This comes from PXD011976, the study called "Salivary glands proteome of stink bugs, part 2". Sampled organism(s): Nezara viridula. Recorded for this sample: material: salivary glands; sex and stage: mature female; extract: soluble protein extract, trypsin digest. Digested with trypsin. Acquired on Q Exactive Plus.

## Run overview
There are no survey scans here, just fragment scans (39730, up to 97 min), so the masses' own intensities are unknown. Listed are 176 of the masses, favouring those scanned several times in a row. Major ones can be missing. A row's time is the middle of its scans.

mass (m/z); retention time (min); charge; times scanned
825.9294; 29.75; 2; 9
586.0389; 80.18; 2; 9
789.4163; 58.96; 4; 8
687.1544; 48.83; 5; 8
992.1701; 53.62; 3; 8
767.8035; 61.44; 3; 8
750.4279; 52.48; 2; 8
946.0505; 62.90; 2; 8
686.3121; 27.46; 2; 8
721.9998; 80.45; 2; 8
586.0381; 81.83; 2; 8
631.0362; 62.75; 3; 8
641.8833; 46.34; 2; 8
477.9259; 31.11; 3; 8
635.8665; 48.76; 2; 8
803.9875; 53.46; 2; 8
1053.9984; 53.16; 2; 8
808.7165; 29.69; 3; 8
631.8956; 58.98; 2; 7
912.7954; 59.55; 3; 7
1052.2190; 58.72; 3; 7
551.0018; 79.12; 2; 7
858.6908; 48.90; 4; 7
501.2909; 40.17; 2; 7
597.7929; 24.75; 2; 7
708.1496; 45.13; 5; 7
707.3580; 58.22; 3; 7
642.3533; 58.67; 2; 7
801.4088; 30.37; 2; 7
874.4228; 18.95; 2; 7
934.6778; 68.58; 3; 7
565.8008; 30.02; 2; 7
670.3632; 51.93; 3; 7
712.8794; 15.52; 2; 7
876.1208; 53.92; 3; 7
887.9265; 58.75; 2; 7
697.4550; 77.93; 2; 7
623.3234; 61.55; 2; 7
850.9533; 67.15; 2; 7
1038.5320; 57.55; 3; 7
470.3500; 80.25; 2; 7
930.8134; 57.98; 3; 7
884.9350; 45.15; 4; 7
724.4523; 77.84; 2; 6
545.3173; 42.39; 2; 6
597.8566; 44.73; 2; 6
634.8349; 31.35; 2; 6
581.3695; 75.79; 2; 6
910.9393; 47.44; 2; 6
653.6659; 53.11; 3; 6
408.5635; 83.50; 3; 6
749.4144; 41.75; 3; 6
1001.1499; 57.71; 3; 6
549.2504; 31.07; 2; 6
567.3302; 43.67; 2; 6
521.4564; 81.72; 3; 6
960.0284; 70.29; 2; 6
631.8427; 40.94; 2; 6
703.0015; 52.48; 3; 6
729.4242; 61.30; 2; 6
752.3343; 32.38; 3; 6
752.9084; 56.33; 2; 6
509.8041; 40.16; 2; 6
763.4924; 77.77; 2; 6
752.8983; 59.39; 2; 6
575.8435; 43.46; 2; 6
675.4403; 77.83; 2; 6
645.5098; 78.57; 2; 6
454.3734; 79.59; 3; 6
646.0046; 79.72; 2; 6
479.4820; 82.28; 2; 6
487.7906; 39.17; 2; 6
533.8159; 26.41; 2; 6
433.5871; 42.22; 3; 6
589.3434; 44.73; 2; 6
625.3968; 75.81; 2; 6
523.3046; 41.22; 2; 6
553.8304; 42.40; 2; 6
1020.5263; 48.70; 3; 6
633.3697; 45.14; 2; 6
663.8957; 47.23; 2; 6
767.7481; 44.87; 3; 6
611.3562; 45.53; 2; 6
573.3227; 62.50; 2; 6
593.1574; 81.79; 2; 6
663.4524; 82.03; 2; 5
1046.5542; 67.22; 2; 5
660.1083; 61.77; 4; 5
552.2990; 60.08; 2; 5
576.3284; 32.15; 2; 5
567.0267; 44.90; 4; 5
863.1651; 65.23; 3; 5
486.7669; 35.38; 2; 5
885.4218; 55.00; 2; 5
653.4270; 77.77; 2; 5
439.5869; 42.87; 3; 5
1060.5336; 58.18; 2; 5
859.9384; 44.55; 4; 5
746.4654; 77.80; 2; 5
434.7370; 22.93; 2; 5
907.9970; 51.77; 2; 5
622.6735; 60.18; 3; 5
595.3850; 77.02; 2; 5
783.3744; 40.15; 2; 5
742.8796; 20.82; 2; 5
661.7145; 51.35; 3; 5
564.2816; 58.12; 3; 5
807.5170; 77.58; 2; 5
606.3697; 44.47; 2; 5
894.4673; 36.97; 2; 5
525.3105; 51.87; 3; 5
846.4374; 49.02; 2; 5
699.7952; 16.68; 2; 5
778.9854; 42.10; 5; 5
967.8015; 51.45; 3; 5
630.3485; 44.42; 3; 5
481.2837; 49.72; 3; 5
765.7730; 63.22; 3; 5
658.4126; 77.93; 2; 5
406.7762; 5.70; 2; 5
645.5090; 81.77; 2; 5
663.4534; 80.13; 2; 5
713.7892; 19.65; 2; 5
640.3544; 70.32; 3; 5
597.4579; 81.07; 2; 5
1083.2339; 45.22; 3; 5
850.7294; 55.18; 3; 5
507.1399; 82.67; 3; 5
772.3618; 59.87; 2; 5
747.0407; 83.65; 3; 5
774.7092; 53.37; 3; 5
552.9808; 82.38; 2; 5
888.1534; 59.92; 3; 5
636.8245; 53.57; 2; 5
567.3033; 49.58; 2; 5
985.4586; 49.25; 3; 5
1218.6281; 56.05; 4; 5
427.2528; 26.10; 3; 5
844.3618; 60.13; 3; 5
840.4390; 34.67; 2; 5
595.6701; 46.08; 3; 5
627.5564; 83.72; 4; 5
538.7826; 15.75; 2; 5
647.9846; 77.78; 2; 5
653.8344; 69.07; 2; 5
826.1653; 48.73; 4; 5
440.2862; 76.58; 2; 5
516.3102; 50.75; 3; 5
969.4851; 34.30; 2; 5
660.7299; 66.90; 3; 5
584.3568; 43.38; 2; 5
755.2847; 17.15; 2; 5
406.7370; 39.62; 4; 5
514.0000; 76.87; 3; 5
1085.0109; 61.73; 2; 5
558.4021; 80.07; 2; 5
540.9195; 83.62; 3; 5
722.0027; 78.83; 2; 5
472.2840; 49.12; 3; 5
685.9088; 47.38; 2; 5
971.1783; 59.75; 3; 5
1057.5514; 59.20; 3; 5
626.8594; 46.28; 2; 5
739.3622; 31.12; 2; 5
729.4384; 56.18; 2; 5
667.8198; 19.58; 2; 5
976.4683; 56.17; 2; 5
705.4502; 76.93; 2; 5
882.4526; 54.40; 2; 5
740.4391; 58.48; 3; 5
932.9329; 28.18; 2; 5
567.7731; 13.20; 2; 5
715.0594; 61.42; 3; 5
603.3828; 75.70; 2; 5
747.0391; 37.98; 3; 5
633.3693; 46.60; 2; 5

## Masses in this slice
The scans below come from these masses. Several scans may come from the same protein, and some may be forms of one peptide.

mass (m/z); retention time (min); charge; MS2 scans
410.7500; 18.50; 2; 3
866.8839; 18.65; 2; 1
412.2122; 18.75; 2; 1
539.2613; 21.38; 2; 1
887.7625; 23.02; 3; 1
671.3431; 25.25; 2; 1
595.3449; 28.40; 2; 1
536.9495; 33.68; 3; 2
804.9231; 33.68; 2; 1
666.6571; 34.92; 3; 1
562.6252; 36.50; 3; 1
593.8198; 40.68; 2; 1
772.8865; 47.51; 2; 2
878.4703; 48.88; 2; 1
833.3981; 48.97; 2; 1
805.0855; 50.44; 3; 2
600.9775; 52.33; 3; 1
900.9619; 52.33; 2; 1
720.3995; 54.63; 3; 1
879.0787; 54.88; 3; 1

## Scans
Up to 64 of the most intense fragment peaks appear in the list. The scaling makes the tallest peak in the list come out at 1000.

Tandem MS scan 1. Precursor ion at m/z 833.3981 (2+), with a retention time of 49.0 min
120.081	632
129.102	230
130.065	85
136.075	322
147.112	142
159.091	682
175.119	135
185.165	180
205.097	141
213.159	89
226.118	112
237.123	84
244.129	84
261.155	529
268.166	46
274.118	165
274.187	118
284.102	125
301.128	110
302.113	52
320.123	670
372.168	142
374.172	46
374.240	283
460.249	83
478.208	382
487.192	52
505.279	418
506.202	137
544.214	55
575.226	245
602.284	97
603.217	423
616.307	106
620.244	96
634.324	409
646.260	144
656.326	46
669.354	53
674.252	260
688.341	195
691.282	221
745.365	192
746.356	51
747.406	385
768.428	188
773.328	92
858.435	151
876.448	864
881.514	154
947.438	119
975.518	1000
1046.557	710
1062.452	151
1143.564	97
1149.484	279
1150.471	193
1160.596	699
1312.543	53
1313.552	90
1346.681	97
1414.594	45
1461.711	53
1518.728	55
Likeliest peptide: FGDWNAVEIEMLNK [0.99]
Source protein: Obg-like ATPase 1 (NEZAVI_LOCUS12966, A0A9P0HMG8)
Explained peaks: 147.11 [y1]; 261.16 [y2]; 374.24 [y3]; 505.28 [y4]; 634.32 [y5]; 747.41 [y6]; 876.45 [y7]; 975.52 [y8]; 1046.56 [y9]; 1160.60 [y10]; 1346.68 [y11]; 1461.71 [y12]; 1518.73 [y13]; 205.10 [b2]; 320.12 [b3]; 506.20 [b4]; 620.24 [b5]; 691.28 [b6]; 129.10 [y1-H2O]; 244.13 [y2-NH3]; 616.31 [y5-H2O]; 858.44 [y7-H2O]; 1143.56 [y10-NH3]; 302.11 [b3-H2O]; 603.22 [b5-NH3]; 674.25 [b6-NH3]; 773.33 [b7-NH3]; 478.21 [a4]; 301.13 [internal WN]; 372.17 [internal WNA]; 374.17 [internal IEM]; 487.19 [internal DWNA]; 120.08 [imm. F]; 159.09 [imm. W]

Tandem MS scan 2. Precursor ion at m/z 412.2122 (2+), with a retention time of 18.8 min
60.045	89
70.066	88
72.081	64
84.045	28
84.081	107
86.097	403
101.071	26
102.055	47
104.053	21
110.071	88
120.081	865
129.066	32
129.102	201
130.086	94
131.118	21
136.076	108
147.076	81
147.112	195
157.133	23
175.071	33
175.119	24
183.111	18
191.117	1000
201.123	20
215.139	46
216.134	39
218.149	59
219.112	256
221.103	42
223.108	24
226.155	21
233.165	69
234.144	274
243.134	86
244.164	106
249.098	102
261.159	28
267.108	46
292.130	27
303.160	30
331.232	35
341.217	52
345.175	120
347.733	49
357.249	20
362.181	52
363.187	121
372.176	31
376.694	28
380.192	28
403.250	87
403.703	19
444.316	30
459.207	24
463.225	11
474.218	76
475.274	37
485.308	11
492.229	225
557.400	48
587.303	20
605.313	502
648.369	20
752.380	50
Likeliest peptide: AFLEESK [0.99]
Source protein: Obg-like ATPase 1 (NEZAVI_LOCUS12966, A0A9P0HMG8)
Explained peaks: 147.11 [y1]; 234.14 [y2]; 363.19 [y3]; 492.23 [y4]; 605.31 [y5]; 303.16 [y5++]; 752.38 [y6]; 376.69 [y6++]; 219.11 [b2]; 129.10 [y1-H2O]; 130.09 [y1-NH3]; 216.13 [y2-H2O]; 345.18 [y3-H2O]; 474.22 [y4-H2O]; 587.30 [y5-H2O]; 191.12 [a2]; 403.70 [p-NH3++]; 215.14 [internal LE-CO]; 233.17 [internal FL-CO]; 243.13 [internal LE]; 261.16 [internal FL]; 372.18 [internal LEE]; 459.21 [internal LEES]; 60.05 [imm. S]; 84.05 [imm. E-H2O]; 84.08 [imm. K-NH3]; 86.10 [imm. L/I]; 102.06 [imm. E]; 120.08 [imm. F]

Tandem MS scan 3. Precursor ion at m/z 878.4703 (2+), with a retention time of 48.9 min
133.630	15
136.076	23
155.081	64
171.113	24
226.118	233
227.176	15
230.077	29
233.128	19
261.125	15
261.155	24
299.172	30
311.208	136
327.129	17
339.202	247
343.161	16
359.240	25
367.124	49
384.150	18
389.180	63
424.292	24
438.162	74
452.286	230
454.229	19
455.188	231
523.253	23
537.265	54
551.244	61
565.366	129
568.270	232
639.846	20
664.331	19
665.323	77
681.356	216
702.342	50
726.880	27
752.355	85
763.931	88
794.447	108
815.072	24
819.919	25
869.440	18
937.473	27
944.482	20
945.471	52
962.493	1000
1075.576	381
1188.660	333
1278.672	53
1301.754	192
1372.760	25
Likeliest peptide: NDPGAIIIPLSGAFENK [0.99]
Source protein: Obg-like ATPase 1 (NEZAVI_LOCUS12966, A0A9P0HMG8)
Explained peaks: 261.16 [y2]; 537.27 [y4]; 665.32 [y6]; 752.36 [y7]; 962.49 [y9]; 1075.58 [y10]; 1188.66 [y11]; 1301.75 [y12]; 763.93 [y15++]; 230.08 [b2]; 327.13 [b3]; 384.15 [b4]; 455.19 [b5]; 568.27 [b6]; 681.36 [b7]; 794.45 [b8]; 944.48 [y9-H2O]; 945.47 [y9-NH3]; 367.12 [b4-NH3]; 438.16 [b5-NH3]; 551.24 [b6-NH3]; 664.33 [b7-NH3]; 155.08 [internal PG]; 226.12 [internal PGA]; 227.18 [internal II]; 339.20 [internal PGAI]; 452.29 [internal PGAII]; 565.37 [internal PGAIII]

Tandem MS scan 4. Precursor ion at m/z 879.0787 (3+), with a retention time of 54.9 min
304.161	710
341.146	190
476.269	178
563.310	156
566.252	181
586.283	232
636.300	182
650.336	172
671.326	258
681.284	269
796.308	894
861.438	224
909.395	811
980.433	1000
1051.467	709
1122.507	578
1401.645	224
Likeliest peptide: GPSITTNPYEGPGELAAALDDFDER [0.90]
Source protein: Catenin alpha (NEZAVI_LOCUS1791, A0A9P0E5Y5)
Explained peaks: 304.16 [y2]; 566.25 [y4]; 681.28 [y5]; 341.15 [y5++]; 796.31 [y6]; 909.40 [y7]; 980.43 [y8]; 1051.47 [y9]; 1122.51 [y10]

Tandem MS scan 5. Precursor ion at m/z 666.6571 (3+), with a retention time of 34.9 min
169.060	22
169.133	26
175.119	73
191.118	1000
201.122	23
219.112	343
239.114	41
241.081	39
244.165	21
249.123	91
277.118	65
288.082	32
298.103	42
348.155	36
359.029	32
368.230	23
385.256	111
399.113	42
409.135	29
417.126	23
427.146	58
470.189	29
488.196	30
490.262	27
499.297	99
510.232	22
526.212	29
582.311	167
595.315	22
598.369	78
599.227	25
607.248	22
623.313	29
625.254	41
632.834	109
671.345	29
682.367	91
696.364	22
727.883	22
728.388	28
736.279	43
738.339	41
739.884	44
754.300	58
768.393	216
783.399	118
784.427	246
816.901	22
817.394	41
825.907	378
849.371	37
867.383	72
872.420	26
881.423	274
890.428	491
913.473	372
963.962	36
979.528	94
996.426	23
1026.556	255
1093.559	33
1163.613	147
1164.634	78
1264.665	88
Likeliest peptide: AFEDGDVTHIEGEVNPIR [0.99]
Source protein: Obg-like ATPase 1 (NEZAVI_LOCUS12966, A0A9P0HMG8)
Explained peaks: 175.12 [y1]; 385.26 [y3]; 499.30 [y4]; 598.37 [y5]; 784.43 [y7]; 913.47 [y8]; 1026.56 [y9]; 1163.61 [y10]; 582.31 [y10++]; 1264.67 [y11]; 632.83 [y11++]; 682.37 [y12++]; 739.88 [y13++]; 768.39 [y14++]; 825.91 [y15++]; 890.43 [y16++]; 963.96 [y17++]; 219.11 [b2]; 348.16 [b3]; 368.23 [y3-NH3]; 816.90 [y15-H2O++]; 817.39 [y15-NH3++]; 881.42 [y16-H2O++]; 191.12 [a2]; 201.12 [internal VT]; 239.11 [internal TH]; 249.12 [internal FE-CO]; 277.12 [internal FE]; 288.08 [internal DGD]; 417.13 [internal EDGD]

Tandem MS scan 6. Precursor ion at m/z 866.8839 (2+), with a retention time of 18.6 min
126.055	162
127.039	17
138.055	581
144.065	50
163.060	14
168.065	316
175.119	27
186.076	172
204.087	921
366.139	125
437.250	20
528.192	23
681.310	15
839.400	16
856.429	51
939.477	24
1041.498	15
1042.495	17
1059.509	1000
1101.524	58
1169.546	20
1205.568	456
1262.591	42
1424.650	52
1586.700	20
Likeliest peptide: unidentified

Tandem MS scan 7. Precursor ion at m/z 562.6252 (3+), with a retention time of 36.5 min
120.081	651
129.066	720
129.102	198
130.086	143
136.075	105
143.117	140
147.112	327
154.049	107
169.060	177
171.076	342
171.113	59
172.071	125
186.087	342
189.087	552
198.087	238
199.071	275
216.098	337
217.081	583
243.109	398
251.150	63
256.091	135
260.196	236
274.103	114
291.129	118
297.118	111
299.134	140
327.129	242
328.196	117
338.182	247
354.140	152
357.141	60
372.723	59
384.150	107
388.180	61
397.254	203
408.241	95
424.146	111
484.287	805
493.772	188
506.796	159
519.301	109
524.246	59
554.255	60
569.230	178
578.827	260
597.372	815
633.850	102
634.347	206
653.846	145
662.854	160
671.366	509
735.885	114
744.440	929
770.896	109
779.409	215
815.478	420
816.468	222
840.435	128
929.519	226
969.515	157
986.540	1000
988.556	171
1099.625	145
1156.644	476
Likeliest peptide: GASEGQGLGNAFLSHIK [0.99]
Source protein: Obg-like ATPase 1 (NEZAVI_LOCUS12966, A0A9P0HMG8)
Explained peaks: 147.11 [y1]; 260.20 [y2]; 397.25 [y3]; 484.29 [y4]; 597.37 [y5]; 744.44 [y6]; 372.72 [y6++]; 815.48 [y7]; 408.24 [y7++]; 929.52 [y8]; 986.54 [y9]; 493.77 [y9++]; 1099.63 [y10]; 1156.64 [y11]; 578.83 [y11++]; 671.37 [y13++]; 735.89 [y14++]; 779.41 [y15++]; 129.07 [b2]; 216.10 [b3]; 129.10 [y1-H2O]; 130.09 [y1-NH3]; 969.52 [y9-NH3]; 633.85 [y12-H2O++]; 634.35 [y12-NH3++]; 662.85 [y13-NH3++]; 770.90 [y15-NH3++]; 198.09 [b3-H2O]; 327.13 [b4-H2O]; 384.15 [b5-H2O]; 569.23 [b7-H2O]; 143.12 [internal GL-CO]; 171.11 [internal GL]; 172.07 [internal GN]; 186.09 [internal GQ]; 189.09 [internal SE-CO]; 199.07 [internal SE-H2O]; 217.08 [internal SE]; 243.11 [internal GQG]; 251.15 [internal HI]; 256.09 [internal SEG-H2O]; 274.10 [internal SEG]; 338.18 [internal LSH]; 120.08 [imm. F]

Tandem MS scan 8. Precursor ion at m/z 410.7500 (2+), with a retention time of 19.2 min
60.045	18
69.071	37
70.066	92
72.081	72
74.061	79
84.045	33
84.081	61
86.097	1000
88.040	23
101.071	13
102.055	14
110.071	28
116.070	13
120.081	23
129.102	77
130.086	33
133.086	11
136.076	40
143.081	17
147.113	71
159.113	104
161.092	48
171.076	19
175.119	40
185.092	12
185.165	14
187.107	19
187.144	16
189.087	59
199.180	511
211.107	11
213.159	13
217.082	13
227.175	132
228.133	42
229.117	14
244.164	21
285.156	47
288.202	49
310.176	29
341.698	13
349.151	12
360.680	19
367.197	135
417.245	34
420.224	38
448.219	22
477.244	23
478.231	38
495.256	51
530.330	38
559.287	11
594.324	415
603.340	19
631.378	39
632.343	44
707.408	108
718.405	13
Likeliest peptide: IIVQGYK [0.99]
Source protein: Obg-like ATPase 1 (NEZAVI_LOCUS12966, A0A9P0HMG8)
Explained peaks: 147.11 [y1]; 310.18 [y2]; 367.20 [y3]; 495.26 [y4]; 594.32 [y5]; 707.41 [y6]; 227.18 [b2]; 129.10 [y1-H2O]; 130.09 [y1-NH3]; 477.24 [y4-H2O]; 478.23 [y4-NH3]; 199.18 [a2]; 185.17 [internal IV-CO]; 213.16 [internal IV]; 228.13 [internal VQ]; 285.16 [internal VQG]; 349.15 [internal QGY]; 448.22 [internal VQGY]; 72.08 [imm. V]; 84.05 [imm. Q-NH3]; 84.08 [imm. K-NH3]; 86.10 [imm. L/I]; 101.07 [imm. Q]; 136.08 [imm. Y]

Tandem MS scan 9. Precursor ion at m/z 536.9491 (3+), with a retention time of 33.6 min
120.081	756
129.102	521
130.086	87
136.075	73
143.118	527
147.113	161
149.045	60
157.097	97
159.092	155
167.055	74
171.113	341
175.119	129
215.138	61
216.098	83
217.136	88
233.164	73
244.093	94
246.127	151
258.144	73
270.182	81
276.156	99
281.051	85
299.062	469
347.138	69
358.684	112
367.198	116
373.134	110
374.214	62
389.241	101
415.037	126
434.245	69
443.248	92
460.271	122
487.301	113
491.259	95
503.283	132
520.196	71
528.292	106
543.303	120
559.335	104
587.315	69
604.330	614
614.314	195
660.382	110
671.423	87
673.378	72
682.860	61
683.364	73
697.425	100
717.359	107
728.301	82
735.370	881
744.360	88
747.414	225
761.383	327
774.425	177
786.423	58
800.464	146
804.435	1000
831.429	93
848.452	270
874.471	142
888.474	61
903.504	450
Likeliest peptide: LKDQEFLMTNLEK [0.99]
Source protein: Obg-like ATPase 1 (NEZAVI_LOCUS12966, A0A9P0HMG8)
Explained peaks: 147.11 [y1]; 276.16 [y2]; 389.24 [y3]; 503.28 [y4]; 604.33 [y5]; 735.37 [y6]; 848.45 [y7]; 614.31 [b5]; 761.38 [b6]; 874.47 [b7]; 129.10 [y1-H2O]; 130.09 [y1-NH3]; 258.14 [y2-H2O]; 717.36 [y6-H2O]; 831.43 [y7-NH3]; 744.36 [b6-NH3]; 347.14 [internal MTN]; 373.13 [internal DQE]; 120.08 [imm. F]

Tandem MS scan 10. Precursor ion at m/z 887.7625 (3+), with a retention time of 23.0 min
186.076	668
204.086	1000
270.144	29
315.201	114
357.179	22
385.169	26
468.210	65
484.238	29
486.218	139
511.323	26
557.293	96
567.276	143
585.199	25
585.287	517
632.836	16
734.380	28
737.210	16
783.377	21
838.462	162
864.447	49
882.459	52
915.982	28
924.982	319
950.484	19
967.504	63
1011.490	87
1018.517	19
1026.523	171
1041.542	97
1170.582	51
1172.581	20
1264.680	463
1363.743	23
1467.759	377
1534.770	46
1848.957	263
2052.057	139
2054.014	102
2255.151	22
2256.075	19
Likeliest peptide: none found

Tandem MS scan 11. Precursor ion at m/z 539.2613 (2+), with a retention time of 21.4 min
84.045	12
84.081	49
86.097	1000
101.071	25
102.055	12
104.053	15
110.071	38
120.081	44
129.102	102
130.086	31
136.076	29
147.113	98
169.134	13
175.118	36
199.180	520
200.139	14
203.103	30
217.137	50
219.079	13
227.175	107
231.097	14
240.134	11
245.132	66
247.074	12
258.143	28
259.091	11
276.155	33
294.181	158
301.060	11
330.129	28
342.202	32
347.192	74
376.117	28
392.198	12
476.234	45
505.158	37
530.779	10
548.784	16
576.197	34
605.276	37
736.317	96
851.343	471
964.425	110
Likeliest peptide: IIDMEEAEK [0.99]
Source protein: Obg-like ATPase 1 (NEZAVI_LOCUS12966, A0A9P0HMG8)
Explained peaks: 147.11 [y1]; 276.16 [y2]; 347.19 [y3]; 476.23 [y4]; 605.28 [y5]; 736.32 [y6]; 851.34 [y7]; 964.43 [y8]; 227.18 [b2]; 342.20 [b3]; 129.10 [y1-H2O]; 130.09 [y1-NH3]; 258.14 [y2-H2O]; 199.18 [a2]; 219.08 [internal DM-CO]; 231.10 [internal EE-CO]; 247.07 [internal DM]; 259.09 [internal EE]; 330.13 [internal EEA]; 376.12 [internal DME]; 505.16 [internal DMEE]; 84.05 [imm. E-H2O]; 84.08 [imm. K-NH3]; 86.10 [imm. L/I]; 102.06 [imm. E]; 104.05 [imm. M]

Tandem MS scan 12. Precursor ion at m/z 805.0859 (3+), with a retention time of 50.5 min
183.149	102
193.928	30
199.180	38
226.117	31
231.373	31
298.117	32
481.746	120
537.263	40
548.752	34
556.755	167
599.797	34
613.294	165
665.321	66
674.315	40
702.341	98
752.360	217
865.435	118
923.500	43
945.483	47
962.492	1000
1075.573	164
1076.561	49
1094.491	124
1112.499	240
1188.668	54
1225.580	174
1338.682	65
Against scan 3, this peptide measures about 657.31 Da heavier. Recurring here: scan 3's y4, y6, y7, y9, y10 and y11. Shifted by that mass: scan 3's b5 to 1112.50 (b10 here), b6 to 1225.58 (b11 here), b7 to 1338.68 (b12 here).
Likeliest peptide: EWVDKNDPGAIIIPLSGAFENK [0.90]
Source protein: Obg-like ATPase 1 (NEZAVI_LOCUS12966, A0A9P0HMG8)
Explained peaks: 537.26 [y4]; 665.32 [y6]; 752.36 [y7]; 865.44 [y8]; 962.49 [y9]; 481.75 [y9++]; 1075.57 [y10]; 1188.67 [y11]; 1112.50 [b10]; 556.76 [b10++]; 1225.58 [b11]; 613.29 [b11++]; 1338.68 [b12]; 945.48 [y9-NH3]; 298.12 [b2-H2O]; 1094.49 [b10-H2O]; 226.12 [internal PGA]

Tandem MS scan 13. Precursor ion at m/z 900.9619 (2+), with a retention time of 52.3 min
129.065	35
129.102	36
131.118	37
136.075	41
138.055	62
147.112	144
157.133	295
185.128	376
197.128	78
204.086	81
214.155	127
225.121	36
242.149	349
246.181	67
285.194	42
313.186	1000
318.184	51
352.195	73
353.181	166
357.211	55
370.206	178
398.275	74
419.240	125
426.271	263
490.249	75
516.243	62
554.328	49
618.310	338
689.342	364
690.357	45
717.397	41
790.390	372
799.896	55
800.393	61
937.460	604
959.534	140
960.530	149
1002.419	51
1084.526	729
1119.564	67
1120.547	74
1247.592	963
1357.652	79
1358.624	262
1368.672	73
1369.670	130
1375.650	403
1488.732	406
Likeliest peptide: ALQLQYFFTAGADEVK [0.99]
Source protein: Obg-like ATPase 1 (NEZAVI_LOCUS12966, A0A9P0HMG8)
Explained peaks: 147.11 [y1]; 246.18 [y2]; 490.25 [y4]; 618.31 [y6]; 689.34 [y7]; 790.39 [y8]; 937.46 [y9]; 1084.53 [y10]; 1247.59 [y11]; 1375.65 [y12]; 1488.73 [y13]; 185.13 [b2]; 313.19 [b3]; 426.27 [b4]; 554.33 [b5]; 717.40 [b6]; 129.10 [y1-H2O]; 357.21 [y3-H2O]; 1358.62 [y12-NH3]; 799.90 [y14-H2O++]; 800.39 [y14-NH3++]; 157.13 [a2]; 285.19 [a3]; 398.28 [a4]; 129.07 [internal AG]; 214.16 [internal LQ-CO]; 242.15 [internal LQ]; 370.21 [internal QLQ]; 136.08 [imm. Y]

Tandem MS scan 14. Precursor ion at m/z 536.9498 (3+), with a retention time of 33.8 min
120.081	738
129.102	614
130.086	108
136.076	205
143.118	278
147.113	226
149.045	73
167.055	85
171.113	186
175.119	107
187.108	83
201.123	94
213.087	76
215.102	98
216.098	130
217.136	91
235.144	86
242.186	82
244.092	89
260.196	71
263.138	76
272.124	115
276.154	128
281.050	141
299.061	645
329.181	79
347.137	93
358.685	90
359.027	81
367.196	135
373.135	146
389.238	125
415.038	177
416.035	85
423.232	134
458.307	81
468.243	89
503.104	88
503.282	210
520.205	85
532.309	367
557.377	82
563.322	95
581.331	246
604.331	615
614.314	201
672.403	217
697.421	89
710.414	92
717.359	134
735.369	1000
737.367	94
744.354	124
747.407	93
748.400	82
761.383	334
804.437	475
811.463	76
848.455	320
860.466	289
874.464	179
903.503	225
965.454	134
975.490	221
Same precursor as scan 9 and at about the same time. The peaks in common include that scan's b7, y1, y2, y3, y4, y5, y6 and y7.
Likeliest peptide: LKDQEFLMTNLEK [0.99]
Source protein: Obg-like ATPase 1 (NEZAVI_LOCUS12966, A0A9P0HMG8)
Explained peaks: 147.11 [y1]; 276.15 [y2]; 389.24 [y3]; 503.28 [y4]; 604.33 [y5]; 735.37 [y6]; 848.46 [y7]; 242.19 [b2]; 614.31 [b5]; 761.38 [b6]; 874.46 [b7]; 129.10 [y1-H2O]; 130.09 [y1-NH3]; 717.36 [y6-H2O]; 468.24 [b4-NH3]; 744.35 [b6-NH3]; 329.18 [internal TNL]; 347.14 [internal MTN]; 373.14 [internal DQE]; 520.21 [internal DQEF]; 120.08 [imm. F]
Another precursor seems to contribute: VDGMDVLAVR (2+, m/z 537.78): 175.12 [y1]; 215.10 [b2]; 272.12 [b3]; 458.31 [y4]; 557.38 [y5]; 672.40 [y6]; 860.47 [y8]; 975.49 [y9]

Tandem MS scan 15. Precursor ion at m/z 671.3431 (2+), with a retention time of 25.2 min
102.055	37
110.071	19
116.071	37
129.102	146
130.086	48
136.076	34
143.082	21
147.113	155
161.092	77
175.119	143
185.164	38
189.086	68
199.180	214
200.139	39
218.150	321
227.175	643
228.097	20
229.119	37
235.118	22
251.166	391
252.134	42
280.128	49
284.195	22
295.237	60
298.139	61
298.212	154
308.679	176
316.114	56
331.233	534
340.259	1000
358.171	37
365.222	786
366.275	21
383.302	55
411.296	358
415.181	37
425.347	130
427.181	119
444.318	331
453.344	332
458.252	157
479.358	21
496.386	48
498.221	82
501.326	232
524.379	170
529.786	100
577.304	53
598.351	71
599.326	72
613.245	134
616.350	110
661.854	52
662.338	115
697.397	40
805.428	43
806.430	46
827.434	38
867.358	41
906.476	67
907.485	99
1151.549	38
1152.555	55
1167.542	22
Likeliest peptide: no peptide assigned

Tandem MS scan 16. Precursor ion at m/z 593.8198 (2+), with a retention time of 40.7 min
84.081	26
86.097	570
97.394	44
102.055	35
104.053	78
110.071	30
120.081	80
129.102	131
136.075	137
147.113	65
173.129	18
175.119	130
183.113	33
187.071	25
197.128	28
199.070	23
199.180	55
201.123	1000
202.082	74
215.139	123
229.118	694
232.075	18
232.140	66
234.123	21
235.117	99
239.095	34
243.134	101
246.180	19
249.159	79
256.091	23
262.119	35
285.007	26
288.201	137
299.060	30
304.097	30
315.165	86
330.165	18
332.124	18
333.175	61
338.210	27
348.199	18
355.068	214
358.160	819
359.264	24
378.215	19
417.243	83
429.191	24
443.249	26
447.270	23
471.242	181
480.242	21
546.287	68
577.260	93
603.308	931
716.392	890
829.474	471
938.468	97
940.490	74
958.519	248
Likeliest peptide: DLEIIGEELR [0.99]
Source protein: Obg-like ATPase 1 (NEZAVI_LOCUS12966, A0A9P0HMG8)
Explained peaks: 175.12 [y1]; 288.20 [y2]; 417.24 [y3]; 546.29 [y4]; 603.31 [y5]; 716.39 [y6]; 829.47 [y7]; 958.52 [y8]; 229.12 [b2]; 358.16 [b3]; 471.24 [b4]; 201.12 [a2]; 330.17 [a3]; 443.25 [a4]; 187.07 [internal GE]; 215.14 [internal LE-CO]; 243.13 [internal LE]; 86.10 [imm. L/I]; 102.06 [imm. E]

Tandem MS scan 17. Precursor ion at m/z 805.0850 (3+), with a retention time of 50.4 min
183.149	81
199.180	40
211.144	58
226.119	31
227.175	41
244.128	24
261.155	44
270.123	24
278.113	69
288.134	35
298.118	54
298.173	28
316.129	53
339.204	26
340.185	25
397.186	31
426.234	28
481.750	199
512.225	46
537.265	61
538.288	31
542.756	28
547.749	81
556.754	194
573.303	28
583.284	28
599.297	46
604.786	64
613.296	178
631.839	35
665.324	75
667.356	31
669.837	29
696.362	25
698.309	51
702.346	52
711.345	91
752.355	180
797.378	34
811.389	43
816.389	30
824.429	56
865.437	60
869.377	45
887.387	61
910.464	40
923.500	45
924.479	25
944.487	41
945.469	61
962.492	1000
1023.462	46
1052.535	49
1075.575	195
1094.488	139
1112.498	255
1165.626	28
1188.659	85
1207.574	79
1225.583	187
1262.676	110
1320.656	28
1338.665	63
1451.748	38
The same precursor as scan 12 and at about the same time. Shared peaks include scan 12's y4, y6, y7, y8, y9, y9++, y10 and y11.
Likeliest peptide: EWVDKNDPGAIIIPLSGAFENK [0.99]
Source protein: Obg-like ATPase 1 (NEZAVI_LOCUS12966, A0A9P0HMG8)
Explained peaks: 261.16 [y2]; 537.27 [y4]; 665.32 [y6]; 752.36 [y7]; 865.44 [y8]; 962.49 [y9]; 481.75 [y9++]; 1075.58 [y10]; 538.29 [y10++]; 1188.66 [y11]; 316.13 [b2]; 887.39 [b7]; 1112.50 [b10]; 556.75 [b10++]; 1225.58 [b11]; 613.30 [b11++]; 1338.67 [b12]; 669.84 [b12++]; 1451.75 [b13]; 244.13 [y2-NH3]; 944.49 [y9-H2O]; 945.47 [y9-NH3]; 298.12 [b2-H2O]; 397.19 [b3-H2O]; 869.38 [b7-H2O]; 512.23 [b9-H2O++]; 1094.49 [b10-H2O]; 547.75 [b10-H2O++]; 1207.57 [b11-H2O]; 604.79 [b11-NH3++]; 1320.66 [b12-H2O]; 288.13 [a2]; 183.15 [internal IP-CO]; 199.18 [internal II-CO]; 211.14 [internal IP]; 226.12 [internal PGA]; 227.18 [internal II]; 298.17 [internal PLS]; 339.20 [internal PGAI]; 426.23 [internal PLSGA]; 573.30 [internal PLSGAF]
Another precursor seems to contribute: YNAPLEVLPYFER (2+, m/z 805.91): 278.11 [b2]; 711.35 [y5]; 824.43 [y6]; 923.50 [y7]; 1052.54 [y8]; 1165.63 [y9]; 1262.68 [y10]

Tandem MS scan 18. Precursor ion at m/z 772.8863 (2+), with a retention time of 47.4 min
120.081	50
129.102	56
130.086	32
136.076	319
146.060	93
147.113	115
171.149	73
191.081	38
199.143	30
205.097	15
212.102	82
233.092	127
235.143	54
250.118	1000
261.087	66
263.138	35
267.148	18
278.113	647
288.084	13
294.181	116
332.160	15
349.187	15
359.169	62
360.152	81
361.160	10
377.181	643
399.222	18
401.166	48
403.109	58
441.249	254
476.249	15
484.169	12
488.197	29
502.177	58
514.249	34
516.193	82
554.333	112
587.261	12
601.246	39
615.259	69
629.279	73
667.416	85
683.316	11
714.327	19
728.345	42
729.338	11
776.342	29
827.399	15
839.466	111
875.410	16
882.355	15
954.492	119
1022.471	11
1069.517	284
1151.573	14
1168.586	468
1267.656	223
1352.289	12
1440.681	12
Likeliest peptide: NYVVDDGDIIFFK [0.99]
Source protein: Obg-like ATPase 1 (NEZAVI_LOCUS12966, A0A9P0HMG8)
Explained peaks: 147.11 [y1]; 294.18 [y2]; 441.25 [y3]; 554.33 [y4]; 667.42 [y5]; 839.47 [y7]; 954.49 [y8]; 1069.52 [y9]; 1168.59 [y10]; 1267.66 [y11]; 278.11 [b2]; 377.18 [b3]; 476.25 [b4]; 129.10 [y1-H2O]; 130.09 [y1-NH3]; 261.09 [b2-NH3]; 359.17 [b3-H2O]; 360.15 [b3-NH3]; 250.12 [a2]; 349.19 [a3]; 171.15 [internal VV-CO]; 199.14 [internal VV]; 235.14 [internal YV-CO]; 263.14 [internal YV]; 288.08 [internal DDG]; 399.22 [internal GDII]; 401.17 [internal DGDI]; 403.11 [internal DDGD]; 120.08 [imm. F]; 136.08 [imm. Y]

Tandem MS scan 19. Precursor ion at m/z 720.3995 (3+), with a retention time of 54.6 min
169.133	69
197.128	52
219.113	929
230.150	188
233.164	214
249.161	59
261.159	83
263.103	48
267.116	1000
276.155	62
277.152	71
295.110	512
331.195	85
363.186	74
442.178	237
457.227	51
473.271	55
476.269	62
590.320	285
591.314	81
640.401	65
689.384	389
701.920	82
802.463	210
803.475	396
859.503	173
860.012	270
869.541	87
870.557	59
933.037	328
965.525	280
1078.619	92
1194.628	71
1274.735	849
Likeliest peptide: YMFITTKPVIYLVNLSEK [0.99]
Source protein: Obg-like ATPase 1 (NEZAVI_LOCUS12966, A0A9P0HMG8)
Explained peaks: 276.16 [y2]; 363.19 [y3]; 476.27 [y4]; 590.32 [y5]; 689.38 [y6]; 802.46 [y7]; 965.53 [y8]; 1078.62 [y9]; 1274.74 [y11]; 701.92 [y12++]; 859.50 [y15++]; 933.04 [y16++]; 295.11 [b2]; 442.18 [b3]; 267.12 [a2]; 169.13 [internal PV-CO]; 197.13 [internal PV]; 230.15 [internal TK]; 233.16 [internal FI-CO]; 249.16 [internal IY-CO]; 261.16 [internal FI]; 277.15 [internal IY]; 331.20 [internal TTK]; 473.27 [internal PVIY]

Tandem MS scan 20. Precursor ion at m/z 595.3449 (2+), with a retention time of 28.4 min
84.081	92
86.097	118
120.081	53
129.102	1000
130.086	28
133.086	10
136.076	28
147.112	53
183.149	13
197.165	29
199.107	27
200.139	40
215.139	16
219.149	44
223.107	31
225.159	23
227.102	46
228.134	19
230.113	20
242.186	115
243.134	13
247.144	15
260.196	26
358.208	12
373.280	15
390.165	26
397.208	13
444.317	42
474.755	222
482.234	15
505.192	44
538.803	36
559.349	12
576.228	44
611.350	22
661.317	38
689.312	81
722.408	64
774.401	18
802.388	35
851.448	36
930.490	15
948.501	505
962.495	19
Likeliest peptide: LKPEYDALLK [0.99]
Source protein: Obg-like ATPase 1 (NEZAVI_LOCUS12966, A0A9P0HMG8)
Explained peaks: 147.11 [y1]; 260.20 [y2]; 373.28 [y3]; 444.32 [y4]; 559.35 [y5]; 722.41 [y6]; 851.45 [y7]; 948.50 [y8]; 474.76 [y8++]; 538.80 [y9++]; 242.19 [b2]; 930.49 [b8]; 129.10 [y1-H2O]; 130.09 [y1-NH3]; 225.16 [b2-NH3]; 199.11 [internal PE-CO]; 227.10 [internal PE]; 390.17 [internal PEY]; 505.19 [internal PEYD]; 576.23 [internal PEYDA]; 689.31 [internal PEYDAL]; 84.08 [imm. K-NH3]; 86.10 [imm. L/I]; 136.08 [imm. Y]

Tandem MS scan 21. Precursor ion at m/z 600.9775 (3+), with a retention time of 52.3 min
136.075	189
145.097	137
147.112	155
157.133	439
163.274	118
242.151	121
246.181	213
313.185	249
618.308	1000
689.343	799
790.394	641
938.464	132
The same neutral mass as scan 13, at another charge and at about the same time. The peaks in common include that scan's b3, y1, y2, y6, y7 and y8.
Likeliest peptide: ALQLQYFFTAGADEVK [0.90]
Source protein: Obg-like ATPase 1 (NEZAVI_LOCUS12966, A0A9P0HMG8)
Explained peaks: 147.11 [y1]; 246.18 [y2]; 618.31 [y6]; 689.34 [y7]; 790.39 [y8]; 313.19 [b3]; 157.13 [a2]; 242.15 [internal LQ]; 136.08 [imm. Y]

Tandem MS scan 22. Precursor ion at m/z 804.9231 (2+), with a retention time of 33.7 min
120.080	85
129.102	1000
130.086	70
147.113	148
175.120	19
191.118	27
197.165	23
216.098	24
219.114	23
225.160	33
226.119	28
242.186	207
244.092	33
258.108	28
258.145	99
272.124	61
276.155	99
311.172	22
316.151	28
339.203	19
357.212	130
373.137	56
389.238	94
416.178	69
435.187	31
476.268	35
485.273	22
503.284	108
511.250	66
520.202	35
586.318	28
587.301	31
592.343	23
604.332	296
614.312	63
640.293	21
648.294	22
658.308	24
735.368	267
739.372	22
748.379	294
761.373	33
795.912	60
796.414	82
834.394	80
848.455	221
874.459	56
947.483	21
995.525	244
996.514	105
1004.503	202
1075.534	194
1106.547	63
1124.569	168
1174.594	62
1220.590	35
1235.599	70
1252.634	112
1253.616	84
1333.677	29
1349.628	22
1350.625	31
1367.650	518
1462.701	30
Same neutral mass as scan 14, at another charge and at about the same time. Recurring here: that scan's b7, y1, y2, y3, y4, y5, y6 and y7.
Likeliest peptide: LKDQEFLMTNLEK [0.90]
Source protein: Obg-like ATPase 1 (NEZAVI_LOCUS12966, A0A9P0HMG8)
Explained peaks: 147.11 [y1]; 276.16 [y2]; 389.24 [y3]; 503.28 [y4]; 604.33 [y5]; 735.37 [y6]; 848.46 [y7]; 995.53 [y8]; 1124.57 [y9]; 1252.63 [y10]; 1367.65 [y11]; 748.38 [y12++]; 242.19 [b2]; 357.21 [b3]; 485.27 [b4]; 614.31 [b5]; 761.37 [b6]; 874.46 [b7]; 1106.55 [b9]; 1220.59 [b10]; 1333.68 [b11]; 1462.70 [b12]; 129.10 [y1-H2O]; 130.09 [y1-NH3]; 258.15 [y2-H2O]; 586.32 [y5-H2O]; 587.30 [y5-NH3]; 1235.60 [y10-NH3]; 1349.63 [y11-H2O]; 1350.63 [y11-NH3]; 739.37 [y12-H2O++]; 225.16 [b2-NH3]; 339.20 [b3-H2O]; 795.91 [p-H2O++]; 796.41 [p-NH3++]; 216.10 [internal TN]; 244.09 [internal DQ]; 258.11 [internal QE]; 373.14 [internal DQE]; 520.20 [internal DQEF]; 120.08 [imm. F]
Another precursor seems to contribute: FASEVAGIDDLGTTGR (2+, m/z 804.90): 175.12 [y1]; 219.11 [b2]; 435.19 [b4]; 834.39 [y8]; 947.48 [y9]; 1004.50 [y10]; 1075.53 [y11]

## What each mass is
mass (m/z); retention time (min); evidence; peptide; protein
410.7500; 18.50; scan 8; IIVQGYK; Obg-like ATPase 1 (A0A9P0HMG8)
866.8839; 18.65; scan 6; unknown; -
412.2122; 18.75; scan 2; AFLEESK; Obg-like ATPase 1 (A0A9P0HMG8)
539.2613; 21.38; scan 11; IIDMEEAEK; Obg-like ATPase 1 (A0A9P0HMG8)
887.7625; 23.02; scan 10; unknown; -
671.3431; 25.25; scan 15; unknown; -
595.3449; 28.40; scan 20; LKPEYDALLK; Obg-like ATPase 1 (A0A9P0HMG8)
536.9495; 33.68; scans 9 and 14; LKDQEFLMTNLEK; Obg-like ATPase 1 (A0A9P0HMG8)
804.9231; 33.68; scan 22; LKDQEFLMTNLEK; Obg-like ATPase 1 (A0A9P0HMG8)
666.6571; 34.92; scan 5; AFEDGDVTHIEGEVNPIR; Obg-like ATPase 1 (A0A9P0HMG8)
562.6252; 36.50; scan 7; GASEGQGLGNAFLSHIK; Obg-like ATPase 1 (A0A9P0HMG8)
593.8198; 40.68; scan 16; DLEIIGEELR; Obg-like ATPase 1 (A0A9P0HMG8)
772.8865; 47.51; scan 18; NYVVDDGDIIFFK; Obg-like ATPase 1 (A0A9P0HMG8)
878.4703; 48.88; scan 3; NDPGAIIIPLSGAFENK; Obg-like ATPase 1 (A0A9P0HMG8)
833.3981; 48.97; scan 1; FGDWNAVEIEMLNK; Obg-like ATPase 1 (A0A9P0HMG8)
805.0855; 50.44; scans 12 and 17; EWVDKNDPGAIIIPLSGAFENK; Obg-like ATPase 1 (A0A9P0HMG8)
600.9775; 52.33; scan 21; ALQLQYFFTAGADEVK; Obg-like ATPase 1 (A0A9P0HMG8)
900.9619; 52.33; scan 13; ALQLQYFFTAGADEVK; Obg-like ATPase 1 (A0A9P0HMG8)
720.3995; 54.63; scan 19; YMFITTKPVIYLVNLSEK; Obg-like ATPase 1 (A0A9P0HMG8)
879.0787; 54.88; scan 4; GPSITTNPYEGPGELAAALDDFDER; Catenin alpha (A0A9P0E5Y5)

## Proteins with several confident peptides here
- Scans 1, 2, 3, 5, 7, 8, 9, 11, 12, 13, 14, 16, 17, 18, 19, 20, 21 and 22: 14 peptides of Obg-like ATPase 1 (NEZAVI_LOCUS12966, A0A9P0HMG8). These scans cover residues 98-114, 125-165, 178-187, 201-232, 247-277, 279-285, 293-315 and 372-384 of its 397 residues.